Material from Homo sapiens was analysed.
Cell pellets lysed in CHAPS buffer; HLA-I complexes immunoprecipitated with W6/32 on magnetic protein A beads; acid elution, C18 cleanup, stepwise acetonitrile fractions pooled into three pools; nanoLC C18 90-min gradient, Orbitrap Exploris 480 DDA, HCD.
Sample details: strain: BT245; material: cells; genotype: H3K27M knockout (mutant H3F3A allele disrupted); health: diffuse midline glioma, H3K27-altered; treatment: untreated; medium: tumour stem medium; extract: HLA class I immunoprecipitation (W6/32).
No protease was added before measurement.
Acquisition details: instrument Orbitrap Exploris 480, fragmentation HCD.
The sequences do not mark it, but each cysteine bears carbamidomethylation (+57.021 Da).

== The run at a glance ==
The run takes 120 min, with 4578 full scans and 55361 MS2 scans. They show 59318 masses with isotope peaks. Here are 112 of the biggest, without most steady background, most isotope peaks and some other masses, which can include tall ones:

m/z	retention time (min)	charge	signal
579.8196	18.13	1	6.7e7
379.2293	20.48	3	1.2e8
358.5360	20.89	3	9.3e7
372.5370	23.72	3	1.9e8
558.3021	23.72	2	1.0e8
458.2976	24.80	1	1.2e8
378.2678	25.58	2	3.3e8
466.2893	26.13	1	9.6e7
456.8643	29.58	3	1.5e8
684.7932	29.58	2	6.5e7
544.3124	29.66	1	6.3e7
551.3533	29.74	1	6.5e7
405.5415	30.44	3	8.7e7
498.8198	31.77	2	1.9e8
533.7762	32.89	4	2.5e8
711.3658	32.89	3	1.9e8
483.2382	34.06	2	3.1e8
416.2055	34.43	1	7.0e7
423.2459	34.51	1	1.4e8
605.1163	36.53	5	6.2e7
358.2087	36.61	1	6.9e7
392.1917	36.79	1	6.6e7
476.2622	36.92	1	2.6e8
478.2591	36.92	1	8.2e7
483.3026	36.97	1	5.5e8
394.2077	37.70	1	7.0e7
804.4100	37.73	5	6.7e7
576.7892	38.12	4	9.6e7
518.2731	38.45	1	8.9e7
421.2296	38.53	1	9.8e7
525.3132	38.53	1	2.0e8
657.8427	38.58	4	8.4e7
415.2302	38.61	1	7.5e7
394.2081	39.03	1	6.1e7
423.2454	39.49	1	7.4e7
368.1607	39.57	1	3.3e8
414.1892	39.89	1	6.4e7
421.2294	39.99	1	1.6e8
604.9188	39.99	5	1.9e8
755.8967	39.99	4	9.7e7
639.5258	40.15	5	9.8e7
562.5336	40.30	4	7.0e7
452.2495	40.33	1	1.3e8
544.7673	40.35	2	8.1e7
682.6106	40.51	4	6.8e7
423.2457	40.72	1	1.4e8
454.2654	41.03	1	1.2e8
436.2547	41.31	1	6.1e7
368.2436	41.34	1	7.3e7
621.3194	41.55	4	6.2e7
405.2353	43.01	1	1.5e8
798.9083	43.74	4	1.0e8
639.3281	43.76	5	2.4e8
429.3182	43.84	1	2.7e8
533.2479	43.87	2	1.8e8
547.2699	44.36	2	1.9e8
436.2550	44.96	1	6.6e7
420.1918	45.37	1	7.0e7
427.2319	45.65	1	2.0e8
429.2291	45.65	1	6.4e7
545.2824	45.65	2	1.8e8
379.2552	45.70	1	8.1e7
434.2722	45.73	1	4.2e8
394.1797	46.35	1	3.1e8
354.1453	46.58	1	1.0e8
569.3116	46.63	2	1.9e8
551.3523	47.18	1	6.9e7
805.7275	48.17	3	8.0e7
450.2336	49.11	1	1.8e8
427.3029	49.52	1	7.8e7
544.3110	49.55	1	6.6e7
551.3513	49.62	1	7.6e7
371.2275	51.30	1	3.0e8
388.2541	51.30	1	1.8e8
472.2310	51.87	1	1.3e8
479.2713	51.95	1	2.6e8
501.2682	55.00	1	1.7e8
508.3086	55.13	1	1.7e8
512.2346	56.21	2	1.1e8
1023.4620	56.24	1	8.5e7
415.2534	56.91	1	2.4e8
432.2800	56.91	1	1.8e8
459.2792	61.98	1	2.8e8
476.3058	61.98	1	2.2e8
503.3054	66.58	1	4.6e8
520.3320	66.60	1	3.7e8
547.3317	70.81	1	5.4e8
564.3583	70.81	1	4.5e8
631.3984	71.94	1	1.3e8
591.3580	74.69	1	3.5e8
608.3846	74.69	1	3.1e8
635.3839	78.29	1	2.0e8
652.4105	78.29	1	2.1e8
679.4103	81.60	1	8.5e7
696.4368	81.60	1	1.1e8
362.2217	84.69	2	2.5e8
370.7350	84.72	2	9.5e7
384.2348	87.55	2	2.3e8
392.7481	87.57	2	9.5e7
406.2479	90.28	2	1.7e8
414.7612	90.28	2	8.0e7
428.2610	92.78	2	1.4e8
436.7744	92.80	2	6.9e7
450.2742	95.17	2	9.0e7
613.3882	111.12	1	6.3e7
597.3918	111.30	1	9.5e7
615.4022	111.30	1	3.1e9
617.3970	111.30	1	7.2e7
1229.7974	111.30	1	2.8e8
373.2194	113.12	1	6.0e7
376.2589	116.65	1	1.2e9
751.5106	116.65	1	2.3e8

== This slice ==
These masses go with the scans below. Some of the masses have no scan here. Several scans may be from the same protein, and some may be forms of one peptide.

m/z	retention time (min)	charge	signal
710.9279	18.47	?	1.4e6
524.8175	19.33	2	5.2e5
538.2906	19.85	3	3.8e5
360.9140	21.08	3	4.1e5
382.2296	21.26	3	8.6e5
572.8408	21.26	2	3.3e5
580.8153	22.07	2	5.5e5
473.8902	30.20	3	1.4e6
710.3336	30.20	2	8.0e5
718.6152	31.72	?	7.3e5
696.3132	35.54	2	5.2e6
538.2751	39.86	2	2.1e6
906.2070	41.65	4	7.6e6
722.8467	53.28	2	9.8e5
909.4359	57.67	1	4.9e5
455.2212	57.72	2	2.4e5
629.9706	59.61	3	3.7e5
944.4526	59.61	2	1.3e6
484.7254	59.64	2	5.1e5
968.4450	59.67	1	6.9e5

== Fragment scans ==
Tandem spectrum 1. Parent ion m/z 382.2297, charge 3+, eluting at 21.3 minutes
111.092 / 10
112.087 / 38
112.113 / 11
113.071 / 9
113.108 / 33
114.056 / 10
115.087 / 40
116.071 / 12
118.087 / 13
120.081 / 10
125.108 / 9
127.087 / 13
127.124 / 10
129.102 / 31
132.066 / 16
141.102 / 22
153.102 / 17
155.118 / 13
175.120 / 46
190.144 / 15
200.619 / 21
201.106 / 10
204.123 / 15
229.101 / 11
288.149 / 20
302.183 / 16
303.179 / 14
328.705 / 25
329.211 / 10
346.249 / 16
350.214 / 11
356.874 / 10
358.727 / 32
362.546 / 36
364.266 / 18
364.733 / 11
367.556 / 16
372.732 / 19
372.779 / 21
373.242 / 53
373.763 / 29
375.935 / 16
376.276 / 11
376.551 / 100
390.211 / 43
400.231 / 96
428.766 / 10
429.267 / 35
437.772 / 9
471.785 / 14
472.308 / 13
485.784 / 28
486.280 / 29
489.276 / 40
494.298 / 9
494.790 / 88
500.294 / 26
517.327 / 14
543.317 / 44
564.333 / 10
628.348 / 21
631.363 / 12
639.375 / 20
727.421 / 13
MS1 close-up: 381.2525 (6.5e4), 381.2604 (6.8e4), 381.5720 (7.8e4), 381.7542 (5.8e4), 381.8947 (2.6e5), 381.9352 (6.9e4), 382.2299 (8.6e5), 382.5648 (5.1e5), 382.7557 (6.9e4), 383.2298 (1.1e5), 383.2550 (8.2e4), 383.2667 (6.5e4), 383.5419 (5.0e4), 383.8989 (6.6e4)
Peak annotations: 175.120 is y1+ | 390.211 is y3+ | 489.276 is y4+ | 372.732 is y6++ | 429.267 is y7++ | 494.790 is y8++ | 288.149 is b2+ | 500.294 is b4+ | 328.705 is b5++ | 428.766 is b7++ | 485.784 is b8++ | 628.348 is y5-NH3+ | 727.421 is y6-NH3+ | 486.280 is y8-NH3++ | 639.375 is b5-NH3+ | 373.242 is a3+ | 472.308 is a4+ | 376.551 is precursor-NH3+++ | 112.087 is Imm-R-NH3
What it could be:
1. RMIVRVTNR [0.99]
Protein: Large ribosomal subunit protein uL18 (RPL5, P46777)

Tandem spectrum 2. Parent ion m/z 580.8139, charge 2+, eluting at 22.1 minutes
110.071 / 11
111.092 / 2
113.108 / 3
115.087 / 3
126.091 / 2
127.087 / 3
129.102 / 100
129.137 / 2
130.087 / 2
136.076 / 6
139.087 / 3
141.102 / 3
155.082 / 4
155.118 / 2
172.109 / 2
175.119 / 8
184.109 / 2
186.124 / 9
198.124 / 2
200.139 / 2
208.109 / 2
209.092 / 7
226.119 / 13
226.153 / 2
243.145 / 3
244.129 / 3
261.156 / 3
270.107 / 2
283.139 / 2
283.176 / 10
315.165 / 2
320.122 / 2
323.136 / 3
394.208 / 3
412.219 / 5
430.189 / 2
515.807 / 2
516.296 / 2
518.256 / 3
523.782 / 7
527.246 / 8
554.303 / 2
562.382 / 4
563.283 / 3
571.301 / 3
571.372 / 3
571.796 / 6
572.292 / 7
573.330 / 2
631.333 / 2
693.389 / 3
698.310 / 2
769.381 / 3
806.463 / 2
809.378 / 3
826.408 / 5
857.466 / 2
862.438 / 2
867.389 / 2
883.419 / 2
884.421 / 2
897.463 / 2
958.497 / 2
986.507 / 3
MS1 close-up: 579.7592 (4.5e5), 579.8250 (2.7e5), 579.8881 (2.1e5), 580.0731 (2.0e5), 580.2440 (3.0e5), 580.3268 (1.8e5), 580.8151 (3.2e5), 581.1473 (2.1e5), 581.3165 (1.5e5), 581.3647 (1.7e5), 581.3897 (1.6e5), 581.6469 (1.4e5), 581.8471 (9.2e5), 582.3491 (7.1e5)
Peak annotations: 175.119 is y1+ | 554.303 is y4+ | 857.466 is b7+ | 986.507 is b8+ | 693.389 is y5-NH3+ | 806.463 is y6-NH3+ | 320.122 is b3-H2O+ | 571.796 is precursor-H2O++ | 572.292 is precursor-NH3++ | 110.071 is Imm-H | 136.076 is Imm-Y
What it could be:
1. SSYIRIHER [0.85]
2. SSYLRIHER [0.05]
Leucine and isoleucine cannot be told apart here.
Protein: Zinc finger protein 627 (ZNF627, Q7L945) (or a close relative)

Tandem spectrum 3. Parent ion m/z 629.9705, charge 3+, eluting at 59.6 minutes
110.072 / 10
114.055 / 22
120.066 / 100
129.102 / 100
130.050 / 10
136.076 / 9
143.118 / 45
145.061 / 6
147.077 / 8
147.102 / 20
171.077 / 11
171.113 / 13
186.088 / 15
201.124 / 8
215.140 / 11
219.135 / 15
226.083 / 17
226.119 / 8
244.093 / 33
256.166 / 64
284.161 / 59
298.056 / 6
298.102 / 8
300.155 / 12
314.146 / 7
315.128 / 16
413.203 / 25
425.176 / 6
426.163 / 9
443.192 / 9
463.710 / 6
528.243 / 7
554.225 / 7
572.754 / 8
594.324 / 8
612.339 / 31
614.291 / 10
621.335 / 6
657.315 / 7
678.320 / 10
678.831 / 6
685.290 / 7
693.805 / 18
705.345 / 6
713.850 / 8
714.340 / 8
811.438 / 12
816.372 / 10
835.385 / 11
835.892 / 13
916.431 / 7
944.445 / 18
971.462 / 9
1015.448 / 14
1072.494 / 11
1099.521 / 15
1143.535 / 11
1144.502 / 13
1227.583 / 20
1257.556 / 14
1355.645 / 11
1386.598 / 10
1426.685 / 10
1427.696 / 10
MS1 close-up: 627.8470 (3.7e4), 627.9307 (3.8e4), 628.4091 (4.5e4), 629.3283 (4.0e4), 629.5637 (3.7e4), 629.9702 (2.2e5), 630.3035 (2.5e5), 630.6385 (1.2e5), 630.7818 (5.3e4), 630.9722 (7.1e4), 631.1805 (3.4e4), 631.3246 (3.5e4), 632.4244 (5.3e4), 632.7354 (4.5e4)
Peak annotations: 120.066 is y1+ | 219.135 is y2+ | 114.055 is b1+ | 171.077 is b2+ | 284.161 is b3+ | 413.203 is b4+ | 811.438 is b7+ | 971.462 is b8+ | 1099.521 is b9+ | 1227.583 is b10+ | 614.291 is b10++ | 1355.645 is b11+ | 678.320 is b11++ | 1426.685 is b12+ | 713.850 is b12++ | 835.385 is b14++ | 201.124 is y2-H2O+ | 256.166 is a3+ | 944.445 is precursor++ | 300.155 is int. GIE | 314.146 is int. QAN | 315.128 is int. ANE | 443.192 is int. QANE | 835.892 is b14++ isotope | 1427.696 is b12+ isotope
What it could be:
1. [Acetyl]-AGIELERCQQQANEVT [0.99]
Protein: Vesicle-associated membrane protein 5 (VAMP5, O95183)

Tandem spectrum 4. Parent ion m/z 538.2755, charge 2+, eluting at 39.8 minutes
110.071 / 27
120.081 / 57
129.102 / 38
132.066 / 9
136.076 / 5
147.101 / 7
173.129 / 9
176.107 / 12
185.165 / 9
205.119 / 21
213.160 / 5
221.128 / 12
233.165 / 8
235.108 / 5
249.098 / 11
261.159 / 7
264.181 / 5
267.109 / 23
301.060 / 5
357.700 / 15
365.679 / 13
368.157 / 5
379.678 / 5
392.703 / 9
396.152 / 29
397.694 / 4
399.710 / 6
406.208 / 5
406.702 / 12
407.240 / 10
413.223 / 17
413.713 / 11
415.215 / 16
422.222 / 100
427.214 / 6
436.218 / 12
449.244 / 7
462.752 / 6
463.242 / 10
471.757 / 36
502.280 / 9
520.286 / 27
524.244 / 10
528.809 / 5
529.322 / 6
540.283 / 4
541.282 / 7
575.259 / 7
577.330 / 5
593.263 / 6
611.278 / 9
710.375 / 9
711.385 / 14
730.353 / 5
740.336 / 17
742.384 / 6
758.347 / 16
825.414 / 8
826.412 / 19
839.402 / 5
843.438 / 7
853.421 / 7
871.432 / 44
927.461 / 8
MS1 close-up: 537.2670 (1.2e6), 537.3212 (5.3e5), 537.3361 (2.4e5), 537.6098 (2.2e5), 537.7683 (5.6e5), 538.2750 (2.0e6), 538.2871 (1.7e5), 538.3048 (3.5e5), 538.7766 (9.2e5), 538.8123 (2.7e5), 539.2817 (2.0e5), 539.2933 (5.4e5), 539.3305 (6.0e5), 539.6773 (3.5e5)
Peak annotations: 205.119 is y2+ | 267.109 is b2+ | 396.152 is b3+ | 524.244 is b4+ | 611.278 is b5+ | 758.347 is b6+ | 379.678 is b6++ | 871.432 is b7+ | 436.218 is b7++ | 249.098 is b2-H2O+ | 593.263 is b5-H2O+ | 740.336 is b6-H2O+ | 853.421 is b7-H2O+ | 427.214 is b7-H2O++ | 368.157 is a3+ | 730.353 is a6+ | 843.438 is a7+ | 110.071 is Imm-H | 120.081 is Imm-F
What it could be:
1. [Acetyl]-SHEKSFLVS [0.99]
Protein: Protein lifeguard 1 (GRINA, Q7Z429)

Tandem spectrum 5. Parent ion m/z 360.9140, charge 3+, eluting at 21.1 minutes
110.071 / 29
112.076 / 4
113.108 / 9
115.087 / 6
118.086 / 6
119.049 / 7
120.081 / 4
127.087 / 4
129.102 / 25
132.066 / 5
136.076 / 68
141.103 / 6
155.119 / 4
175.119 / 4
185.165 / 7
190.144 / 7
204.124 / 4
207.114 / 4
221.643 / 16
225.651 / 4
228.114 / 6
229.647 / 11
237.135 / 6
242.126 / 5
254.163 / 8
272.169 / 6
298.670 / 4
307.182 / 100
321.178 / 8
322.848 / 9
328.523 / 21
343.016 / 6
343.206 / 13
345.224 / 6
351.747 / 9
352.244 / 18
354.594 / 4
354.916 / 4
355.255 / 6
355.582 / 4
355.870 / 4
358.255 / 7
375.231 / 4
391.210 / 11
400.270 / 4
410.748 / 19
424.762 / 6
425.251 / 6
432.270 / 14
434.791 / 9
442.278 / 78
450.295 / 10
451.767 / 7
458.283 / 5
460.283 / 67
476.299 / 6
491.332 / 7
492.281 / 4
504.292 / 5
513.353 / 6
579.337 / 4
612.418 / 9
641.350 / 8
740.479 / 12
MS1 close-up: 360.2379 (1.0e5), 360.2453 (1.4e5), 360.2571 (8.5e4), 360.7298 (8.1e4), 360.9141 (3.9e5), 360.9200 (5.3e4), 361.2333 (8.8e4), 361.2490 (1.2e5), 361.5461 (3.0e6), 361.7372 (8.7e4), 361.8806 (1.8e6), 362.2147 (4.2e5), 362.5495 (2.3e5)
Peak annotations: 175.119 is y1+ | 272.169 is y2+ | 400.270 is y3+ | 513.353 is y4+ | 612.418 is y5+ | 740.479 is y6+ | 434.791 is y7++ | 491.332 is y8++ | 254.163 is y2-H2O+ | 185.165 is a2+ | 354.916 is precursor-H2O+++
What it could be:
1. VLKQVIKPR [0.90]
Protein: Transcriptional repressor p66-alpha (GATAD2A, Q86YP4)
Another precursor seems to contribute: YARLHPRAV, 3+, precursor 361.55. Ions: 118.086 is y1+ | 345.224 is y3+ | 391.210 is b3+ | 442.278 is y4+ | 504.292 is b4+ | 579.337 is y5+ | 641.350 is b5+

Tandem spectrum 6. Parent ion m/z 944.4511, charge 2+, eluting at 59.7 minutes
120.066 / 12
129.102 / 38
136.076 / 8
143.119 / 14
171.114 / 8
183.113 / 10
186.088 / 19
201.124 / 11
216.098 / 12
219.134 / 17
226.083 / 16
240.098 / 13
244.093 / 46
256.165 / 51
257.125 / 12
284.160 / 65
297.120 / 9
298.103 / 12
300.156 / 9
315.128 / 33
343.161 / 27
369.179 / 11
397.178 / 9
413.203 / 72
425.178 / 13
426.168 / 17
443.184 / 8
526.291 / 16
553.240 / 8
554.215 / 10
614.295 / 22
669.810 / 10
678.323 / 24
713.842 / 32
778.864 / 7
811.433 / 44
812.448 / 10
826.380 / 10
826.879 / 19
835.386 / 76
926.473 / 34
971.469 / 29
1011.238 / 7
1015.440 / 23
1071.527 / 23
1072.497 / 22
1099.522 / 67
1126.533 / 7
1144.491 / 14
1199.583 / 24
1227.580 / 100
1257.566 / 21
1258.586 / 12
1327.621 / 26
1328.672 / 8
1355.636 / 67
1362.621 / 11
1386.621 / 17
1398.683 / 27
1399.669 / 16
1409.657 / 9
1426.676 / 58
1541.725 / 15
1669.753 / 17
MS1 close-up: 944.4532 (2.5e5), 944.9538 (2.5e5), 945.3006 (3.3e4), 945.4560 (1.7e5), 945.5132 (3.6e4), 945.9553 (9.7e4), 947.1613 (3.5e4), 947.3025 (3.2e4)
The same neutral mass as scan 3, at another charge and at about the same time. Shared peaks include that scan's b10++, b11+, b11++, b12+, b12++, b14++, y1+ and y2+.
Peak annotations: 120.066 is y1+ | 219.134 is y2+ | 1362.621 is y11+ | 284.160 is b3+ | 413.203 is b4+ | 526.291 is b5+ | 811.433 is b7+ | 971.469 is b8+ | 1099.522 is b9+ | 1227.580 is b10+ | 614.295 is b10++ | 1355.636 is b11+ | 678.323 is b11++ | 1426.676 is b12+ | 713.842 is b12++ | 1669.753 is b14+ | 835.386 is b14++ | 201.124 is y2-H2O+ | 669.810 is b11-NH3++ | 1409.657 is b12-NH3+ | 826.380 is b14-H2O++ | 826.879 is b14-NH3++ | 256.165 is a3+ | 1071.527 is a9+ | 1199.583 is a10+ | 1398.683 is a12+ | 143.119 is int. GI-CO | 171.114 is int. GI | 186.088 is int. AN | 216.098 is int. NE-CO | 226.083 is int. NE-H2O | 244.093 is int. NE | 257.125 is int. QQ | 297.120 is int. ANE-H2O | 300.156 is int. GIE | 315.128 is int. ANE | 343.161 is int. NEV
What it could be:
1. [Acetyl]-AGIELERCQQQANEVT [0.99]
Protein: Vesicle-associated membrane protein 5 (VAMP5, O95183)

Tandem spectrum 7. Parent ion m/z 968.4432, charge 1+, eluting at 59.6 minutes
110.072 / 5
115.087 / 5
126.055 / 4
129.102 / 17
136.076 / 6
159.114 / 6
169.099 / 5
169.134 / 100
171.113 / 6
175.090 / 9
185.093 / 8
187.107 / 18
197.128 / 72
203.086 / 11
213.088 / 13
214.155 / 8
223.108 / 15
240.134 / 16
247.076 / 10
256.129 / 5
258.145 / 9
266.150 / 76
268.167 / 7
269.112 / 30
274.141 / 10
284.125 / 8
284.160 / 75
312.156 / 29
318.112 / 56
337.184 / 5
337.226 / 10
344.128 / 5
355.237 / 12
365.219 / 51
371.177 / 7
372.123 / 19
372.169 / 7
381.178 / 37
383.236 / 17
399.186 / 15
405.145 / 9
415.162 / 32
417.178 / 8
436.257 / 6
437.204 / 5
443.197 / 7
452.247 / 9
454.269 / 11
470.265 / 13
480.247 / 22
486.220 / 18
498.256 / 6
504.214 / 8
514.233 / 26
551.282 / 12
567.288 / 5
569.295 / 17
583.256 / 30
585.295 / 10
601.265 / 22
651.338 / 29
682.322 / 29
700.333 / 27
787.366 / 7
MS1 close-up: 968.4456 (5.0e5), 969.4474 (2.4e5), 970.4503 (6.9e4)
Peak annotations: 269.112 is y2+ | 651.338 is y6+ | 203.086 is b2+ | 318.112 is b3+ | 415.162 is b4+ | 514.233 is b5+ | 601.265 is b6+ | 700.333 is b7+ | 787.366 is b8+ | 437.204 is y4-H2O+ | 583.256 is b6-H2O+ | 682.322 is b7-H2O+ | 175.090 is a2+ | 256.129 is int. SVS-H2O | 266.150 is int. PVS-H2O | 274.141 is int. SVS | 284.160 is int. PVS | 312.156 is int. DPV | 344.128 is int. MDP | 399.186 is int. DPVS | 443.197 is int. MDPV | 470.265 is int. PVSVS | 136.076 is Imm-Y
What it could be:
1. AMDPVSVSY [0.99]
Protein: Krueppel-like factor 3 (KLF3, P57682)

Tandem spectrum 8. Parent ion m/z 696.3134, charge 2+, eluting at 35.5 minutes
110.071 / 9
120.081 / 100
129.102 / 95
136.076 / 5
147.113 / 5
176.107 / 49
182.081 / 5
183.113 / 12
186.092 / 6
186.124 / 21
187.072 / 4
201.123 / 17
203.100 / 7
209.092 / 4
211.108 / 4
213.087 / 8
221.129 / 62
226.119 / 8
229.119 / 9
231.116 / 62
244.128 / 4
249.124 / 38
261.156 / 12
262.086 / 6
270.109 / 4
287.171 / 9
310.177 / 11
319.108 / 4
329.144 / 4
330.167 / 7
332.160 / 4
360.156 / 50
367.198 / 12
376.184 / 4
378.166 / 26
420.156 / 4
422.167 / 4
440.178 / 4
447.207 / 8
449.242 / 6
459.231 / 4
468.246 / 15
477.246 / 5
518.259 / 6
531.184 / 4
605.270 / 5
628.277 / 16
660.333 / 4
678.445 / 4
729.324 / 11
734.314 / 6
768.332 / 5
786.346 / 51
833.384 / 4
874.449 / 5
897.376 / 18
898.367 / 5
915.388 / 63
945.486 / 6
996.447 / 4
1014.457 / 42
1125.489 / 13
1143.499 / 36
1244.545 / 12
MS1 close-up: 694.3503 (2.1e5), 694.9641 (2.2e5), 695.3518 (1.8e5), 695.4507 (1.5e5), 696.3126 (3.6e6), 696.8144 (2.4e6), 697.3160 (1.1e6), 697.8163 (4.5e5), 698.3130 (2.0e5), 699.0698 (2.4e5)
Peak annotations: 182.081 is y1+ | 310.177 is y2+ | 367.198 is y3+ | 468.246 is y4+ | 628.277 is y5+ | 729.324 is y6+ | 786.346 is y7+ | 915.388 is y8+ | 1014.457 is y9+ | 1143.499 is y10+ | 1244.545 is y11+ | 249.124 is b2+ | 378.166 is b3+ | 768.332 is y7-H2O+ | 897.376 is y8-H2O+ | 898.367 is y8-NH3+ | 996.447 is y9-H2O+ | 1125.489 is y10-H2O+ | 231.116 is b2-H2O+ | 360.156 is b3-H2O+ | 221.129 is a2+ | 186.124 is int. GK | 187.072 is int. EG | 201.123 is int. EV-CO | 211.108 is int. EV-H2O | 229.119 is int. EV | 262.086 is int. TC | 287.171 is int. TGK | 319.108 is int. GTC | 330.167 is int. TEV | 420.156 is int. GTCT | 120.081 is Imm-F | 136.076 is Imm-Y
What it could be:
1. FTEVEGTCTGKY [0.99]
Protein: DNA-directed RNA polymerase II subunit RPB7 (POLR2G, P62487)

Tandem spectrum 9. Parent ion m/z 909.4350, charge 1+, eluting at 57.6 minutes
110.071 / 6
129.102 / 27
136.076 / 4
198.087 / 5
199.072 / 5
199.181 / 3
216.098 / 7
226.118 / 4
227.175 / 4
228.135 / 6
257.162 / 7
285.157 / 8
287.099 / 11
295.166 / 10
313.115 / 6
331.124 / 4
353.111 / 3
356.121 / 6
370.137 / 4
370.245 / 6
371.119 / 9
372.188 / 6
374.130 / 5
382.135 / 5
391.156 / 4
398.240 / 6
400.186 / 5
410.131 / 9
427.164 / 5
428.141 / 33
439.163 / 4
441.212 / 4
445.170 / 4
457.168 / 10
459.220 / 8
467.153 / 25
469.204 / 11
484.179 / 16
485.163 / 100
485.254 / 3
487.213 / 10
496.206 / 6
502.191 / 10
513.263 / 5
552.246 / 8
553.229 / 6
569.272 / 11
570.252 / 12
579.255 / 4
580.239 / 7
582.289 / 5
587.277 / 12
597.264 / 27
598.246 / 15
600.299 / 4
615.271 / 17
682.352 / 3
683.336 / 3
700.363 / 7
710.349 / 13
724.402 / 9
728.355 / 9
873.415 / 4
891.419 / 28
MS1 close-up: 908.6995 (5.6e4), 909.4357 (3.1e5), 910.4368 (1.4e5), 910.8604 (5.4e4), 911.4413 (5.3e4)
Peak annotations: 295.166 is y2+ | 216.098 is b2+ | 331.124 is b3+ | 445.170 is b5+ | 502.191 is b6+ | 615.271 is b7+ | 728.355 is b8+ | 370.137 is b4-H2O+ | 371.119 is b4-NH3+ | 427.164 is b5-H2O+ | 428.141 is b5-NH3+ | 484.179 is b6-H2O+ | 485.163 is b6-NH3+ | 597.264 is b7-H2O+ | 598.246 is b7-NH3+ | 710.349 is b8-H2O+ | 587.277 is a7+ | 700.363 is a8+ | 891.419 is precursor-H2O+ | 199.181 is int. LL-CO | 227.175 is int. LL | 228.135 is int. GGL | 285.157 is int. GGGL | 287.099 is int. DGGG | 136.076 is Imm-Y
What it could be:
1. QSDGGGLLY [0.99]
Protein: Dymeclin (DYM, Q7RTS9)

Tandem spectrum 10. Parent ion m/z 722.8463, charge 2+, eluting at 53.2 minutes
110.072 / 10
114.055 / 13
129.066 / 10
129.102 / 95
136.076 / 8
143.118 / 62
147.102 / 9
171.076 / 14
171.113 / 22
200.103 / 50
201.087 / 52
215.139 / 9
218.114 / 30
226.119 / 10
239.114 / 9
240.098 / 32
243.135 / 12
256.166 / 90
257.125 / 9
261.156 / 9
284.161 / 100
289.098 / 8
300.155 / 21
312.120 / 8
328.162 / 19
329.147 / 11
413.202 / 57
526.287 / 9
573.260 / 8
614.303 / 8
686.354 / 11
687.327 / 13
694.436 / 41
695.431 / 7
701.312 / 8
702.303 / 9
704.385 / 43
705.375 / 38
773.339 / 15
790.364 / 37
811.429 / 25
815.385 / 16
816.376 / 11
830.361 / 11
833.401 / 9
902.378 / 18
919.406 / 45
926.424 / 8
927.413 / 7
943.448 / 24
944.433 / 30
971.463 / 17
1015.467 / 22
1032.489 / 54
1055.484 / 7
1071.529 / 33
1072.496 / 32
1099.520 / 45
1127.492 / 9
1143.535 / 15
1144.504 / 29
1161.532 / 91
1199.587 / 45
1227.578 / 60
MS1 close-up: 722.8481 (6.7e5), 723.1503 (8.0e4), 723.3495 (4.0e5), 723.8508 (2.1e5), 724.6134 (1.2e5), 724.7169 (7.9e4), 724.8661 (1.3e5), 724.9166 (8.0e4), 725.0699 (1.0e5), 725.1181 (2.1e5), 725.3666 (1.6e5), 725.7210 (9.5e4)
Compared with scan 6, the neutral mass is about 443.21 Da lighter. Shared peaks include scan 6's b3+, b4+, b5+, b7+, b8+, b9+ and b10+. Shifted by that mass: that scan's y11+ to 919.406 (y7+ here).
Peak annotations: 218.114 is y2+ | 790.364 is y6+ | 919.406 is y7+ | 1032.489 is y8+ | 1161.532 is y9+ | 114.055 is b1+ | 171.076 is b2+ | 284.161 is b3+ | 413.202 is b4+ | 526.287 is b5+ | 811.429 is b7+ | 971.463 is b8+ | 1099.520 is b9+ | 1227.578 is b10+ | 200.103 is y2-H2O+ | 201.087 is y2-NH3+ | 328.162 is y3-H2O+ | 329.147 is y3-NH3+ | 773.339 is y6-NH3+ | 902.378 is y7-NH3+ | 1015.467 is y8-NH3+ | 1144.504 is y9-NH3+ | 256.166 is a3+ | 1071.529 is a9+ | 1199.587 is a10+ | 143.118 is int. GI-CO | 171.113 is int. GI | 215.139 is int. IE-CO | 243.135 is int. IE | 257.125 is int. QQ | 289.098 is int. CQ | 300.155 is int. GIE | 573.260 is int. RCQQ
What it could be:
1. [Acetyl]-AGIELERCQQQA [0.99]
Protein: Vesicle-associated membrane protein 5 (VAMP5, O95183)

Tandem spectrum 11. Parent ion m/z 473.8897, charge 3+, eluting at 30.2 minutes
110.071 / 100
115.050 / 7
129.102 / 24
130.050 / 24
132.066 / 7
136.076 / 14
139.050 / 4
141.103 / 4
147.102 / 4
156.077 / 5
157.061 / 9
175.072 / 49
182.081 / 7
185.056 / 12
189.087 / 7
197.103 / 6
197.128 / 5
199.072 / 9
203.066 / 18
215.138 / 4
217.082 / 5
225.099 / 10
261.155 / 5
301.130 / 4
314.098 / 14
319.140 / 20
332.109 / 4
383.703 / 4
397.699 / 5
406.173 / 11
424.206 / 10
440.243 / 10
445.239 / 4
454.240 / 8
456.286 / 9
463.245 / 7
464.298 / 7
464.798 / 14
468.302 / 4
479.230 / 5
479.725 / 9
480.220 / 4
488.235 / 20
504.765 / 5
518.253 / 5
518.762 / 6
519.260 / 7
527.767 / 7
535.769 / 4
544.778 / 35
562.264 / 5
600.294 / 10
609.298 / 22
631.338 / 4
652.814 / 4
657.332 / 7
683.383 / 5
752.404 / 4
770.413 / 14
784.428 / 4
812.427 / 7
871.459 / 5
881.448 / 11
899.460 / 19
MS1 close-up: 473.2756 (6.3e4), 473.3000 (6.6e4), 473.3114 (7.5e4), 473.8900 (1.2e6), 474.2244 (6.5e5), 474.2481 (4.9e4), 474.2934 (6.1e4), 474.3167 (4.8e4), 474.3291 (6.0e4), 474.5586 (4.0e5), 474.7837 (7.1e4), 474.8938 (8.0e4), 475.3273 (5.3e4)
Peak annotations: 182.081 is y1+ | 319.140 is y2+ | 406.173 is y3+ | 562.264 is y5+ | 424.206 is y7++ | 488.235 is y8++ | 544.778 is y9++ | 609.298 is y10++ | 652.814 is y11++ | 203.066 is b2+ | 332.109 is b3+ | 301.130 is y2-H2O+ | 479.230 is y8-H2O++ | 479.725 is y8-NH3++ | 535.769 is y9-H2O++ | 600.294 is y10-H2O++ | 185.056 is b2-H2O+ | 314.098 is b3-H2O+ | 175.072 is a2+ | 189.087 is int. SE-CO | 197.103 is int. SH-CO | 199.072 is int. SE-H2O | 217.082 is int. SE | 225.099 is int. SH | 110.071 is Imm-H | 136.076 is Imm-Y
What it could be:
1. DSELQREGVSHY [0.99]
Protein: GPI-anchor transamidase component PIGT (PIGT, Q969N2)

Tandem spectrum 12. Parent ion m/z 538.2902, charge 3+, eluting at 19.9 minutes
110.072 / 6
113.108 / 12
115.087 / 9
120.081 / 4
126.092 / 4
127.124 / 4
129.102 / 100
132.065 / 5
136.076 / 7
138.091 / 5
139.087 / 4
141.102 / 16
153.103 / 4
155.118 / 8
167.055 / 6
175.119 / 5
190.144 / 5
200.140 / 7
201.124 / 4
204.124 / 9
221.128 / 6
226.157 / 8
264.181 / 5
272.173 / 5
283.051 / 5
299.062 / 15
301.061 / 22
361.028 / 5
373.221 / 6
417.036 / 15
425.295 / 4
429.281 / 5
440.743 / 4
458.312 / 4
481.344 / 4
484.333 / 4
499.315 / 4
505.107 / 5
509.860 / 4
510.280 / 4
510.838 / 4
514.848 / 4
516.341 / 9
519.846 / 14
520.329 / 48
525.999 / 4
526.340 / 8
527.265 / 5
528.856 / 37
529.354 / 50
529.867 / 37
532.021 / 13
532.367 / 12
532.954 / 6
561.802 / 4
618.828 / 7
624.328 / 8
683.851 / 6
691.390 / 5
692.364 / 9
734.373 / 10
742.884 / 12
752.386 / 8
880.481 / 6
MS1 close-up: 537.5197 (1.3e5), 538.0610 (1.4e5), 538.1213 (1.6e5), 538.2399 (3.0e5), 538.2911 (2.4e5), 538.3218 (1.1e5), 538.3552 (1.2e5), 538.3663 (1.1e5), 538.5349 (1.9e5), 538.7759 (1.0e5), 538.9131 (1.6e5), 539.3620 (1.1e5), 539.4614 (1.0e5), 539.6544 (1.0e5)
Peak annotations: 175.119 is y1+ | 272.173 is y2+ | 373.221 is y3+ | 510.280 is y4+ | 624.328 is y5+ | 752.386 is y6+ | 880.481 is y7+ | 440.743 is y7++ | 561.802 is y9++ | 618.828 is y10++ | 692.364 is y11++ | 742.884 is y12++ | 734.373 is y6-H2O+ | 683.851 is y11-NH3++ | 110.072 is Imm-H | 120.081 is Imm-F
What it could be:
1. KTFNLEKQNHTPR [0.99]
Protein: Non-POU domain-containing octamer-binding protein (NONO, Q15233)

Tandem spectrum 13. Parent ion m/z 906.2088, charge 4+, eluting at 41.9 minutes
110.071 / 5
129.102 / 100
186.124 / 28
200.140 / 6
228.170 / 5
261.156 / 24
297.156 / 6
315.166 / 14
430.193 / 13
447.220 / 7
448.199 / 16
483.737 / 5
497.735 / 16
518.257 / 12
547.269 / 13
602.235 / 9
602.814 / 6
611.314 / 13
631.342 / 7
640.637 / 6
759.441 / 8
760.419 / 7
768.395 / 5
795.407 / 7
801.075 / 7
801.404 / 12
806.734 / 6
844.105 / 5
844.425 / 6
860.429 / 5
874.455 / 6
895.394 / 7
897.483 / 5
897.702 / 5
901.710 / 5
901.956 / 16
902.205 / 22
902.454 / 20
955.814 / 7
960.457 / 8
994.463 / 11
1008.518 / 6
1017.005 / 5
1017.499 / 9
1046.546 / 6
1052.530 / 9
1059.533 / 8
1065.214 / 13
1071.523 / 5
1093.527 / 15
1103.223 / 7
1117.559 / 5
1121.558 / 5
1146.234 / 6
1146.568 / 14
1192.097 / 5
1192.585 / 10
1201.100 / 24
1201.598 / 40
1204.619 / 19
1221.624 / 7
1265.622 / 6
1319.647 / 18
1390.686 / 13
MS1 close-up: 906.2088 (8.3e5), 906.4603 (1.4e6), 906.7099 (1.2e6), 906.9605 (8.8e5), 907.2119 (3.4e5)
Peak annotations: nothing assigned
What it could be: no confident match

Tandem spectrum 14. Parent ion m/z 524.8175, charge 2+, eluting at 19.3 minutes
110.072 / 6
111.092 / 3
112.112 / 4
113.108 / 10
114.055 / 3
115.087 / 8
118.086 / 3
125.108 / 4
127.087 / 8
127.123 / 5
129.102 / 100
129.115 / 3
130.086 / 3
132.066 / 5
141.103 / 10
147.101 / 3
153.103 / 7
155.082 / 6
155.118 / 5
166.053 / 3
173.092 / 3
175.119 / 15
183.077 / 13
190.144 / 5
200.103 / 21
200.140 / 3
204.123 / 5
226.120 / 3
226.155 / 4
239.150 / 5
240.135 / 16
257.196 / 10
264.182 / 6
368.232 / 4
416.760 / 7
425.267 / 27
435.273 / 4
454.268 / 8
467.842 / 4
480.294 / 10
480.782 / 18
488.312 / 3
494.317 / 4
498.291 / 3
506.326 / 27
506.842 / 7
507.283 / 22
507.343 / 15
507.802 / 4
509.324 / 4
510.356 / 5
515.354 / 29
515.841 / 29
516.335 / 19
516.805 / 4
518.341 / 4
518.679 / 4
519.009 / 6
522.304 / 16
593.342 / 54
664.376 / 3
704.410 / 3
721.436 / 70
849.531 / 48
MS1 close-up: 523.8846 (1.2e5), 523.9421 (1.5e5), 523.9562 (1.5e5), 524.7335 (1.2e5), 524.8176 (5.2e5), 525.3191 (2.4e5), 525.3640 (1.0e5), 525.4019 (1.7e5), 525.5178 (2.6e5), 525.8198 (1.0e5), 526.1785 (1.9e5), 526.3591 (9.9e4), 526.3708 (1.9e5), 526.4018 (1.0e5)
Peak annotations: 175.119 is y1+ | 435.273 is y3+ | 522.304 is y4+ | 593.342 is y5+ | 721.436 is y6+ | 849.531 is y7+ | 425.267 is y7++ | 200.103 is b2+ | 704.410 is y6-NH3+ | 416.760 is y7-NH3++ | 480.294 is y8-H2O++ | 480.782 is y8-NH3++ | 183.077 is b2-NH3+ | 509.324 is b5-H2O+ | 129.115 is Imm-R
What it could be:
1. AQKKASFLR [0.99]
Protein: Large ribosomal subunit protein uL18 (RPL5, P46777)

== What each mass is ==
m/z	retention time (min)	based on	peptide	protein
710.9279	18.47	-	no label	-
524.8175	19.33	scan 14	AQKKASFLR	RPL5
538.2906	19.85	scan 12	KTFNLEKQNHTPR	NONO
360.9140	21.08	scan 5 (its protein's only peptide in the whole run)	VLKQVIKPR	GATAD2A (rests on one peptide)
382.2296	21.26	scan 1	RMIVRVTNR	RPL5
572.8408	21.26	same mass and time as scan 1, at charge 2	RMIVRVTNR	RPL5
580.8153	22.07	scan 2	SSYIRIHER	ZNF627 (or a close relative)
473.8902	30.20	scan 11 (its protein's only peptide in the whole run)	DSELQREGVSHY	PIGT (rests on one peptide)
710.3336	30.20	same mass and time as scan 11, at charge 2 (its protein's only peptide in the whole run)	DSELQREGVSHY	PIGT (rests on one peptide)
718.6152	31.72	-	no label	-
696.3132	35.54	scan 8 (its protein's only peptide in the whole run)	FTEVEGTCTGKY	POLR2G (rests on one peptide)
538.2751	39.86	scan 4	[Acetyl]-SHEKSFLVS	GRINA
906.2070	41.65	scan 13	no label	-
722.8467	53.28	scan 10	[Acetyl]-AGIELERCQQQA	VAMP5
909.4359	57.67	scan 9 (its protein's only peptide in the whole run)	QSDGGGLLY	DYM (rests on one peptide)
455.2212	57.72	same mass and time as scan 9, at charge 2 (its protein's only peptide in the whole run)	QSDGGGLLY	DYM (rests on one peptide)
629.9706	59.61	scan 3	[Acetyl]-AGIELERCQQQANEVT	VAMP5
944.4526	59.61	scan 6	[Acetyl]-AGIELERCQQQANEVT	VAMP5
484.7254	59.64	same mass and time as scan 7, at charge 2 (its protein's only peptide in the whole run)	AMDPVSVSY	KLF3 (rests on one peptide)
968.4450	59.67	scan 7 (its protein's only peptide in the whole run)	AMDPVSVSY	KLF3 (rests on one peptide)

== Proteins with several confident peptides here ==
- Scans 1 and 14: 2 peptides of Large ribosomal subunit protein uL18 (RPL5, P46777). These scans cover residues 50-58 and 281-289 of its 297 residues.
- Scans 3, 6 and 10: 2 peptides of Vesicle-associated membrane protein 5 (VAMP5, O95183). These scans cover residues 2-17 of its 116 residues.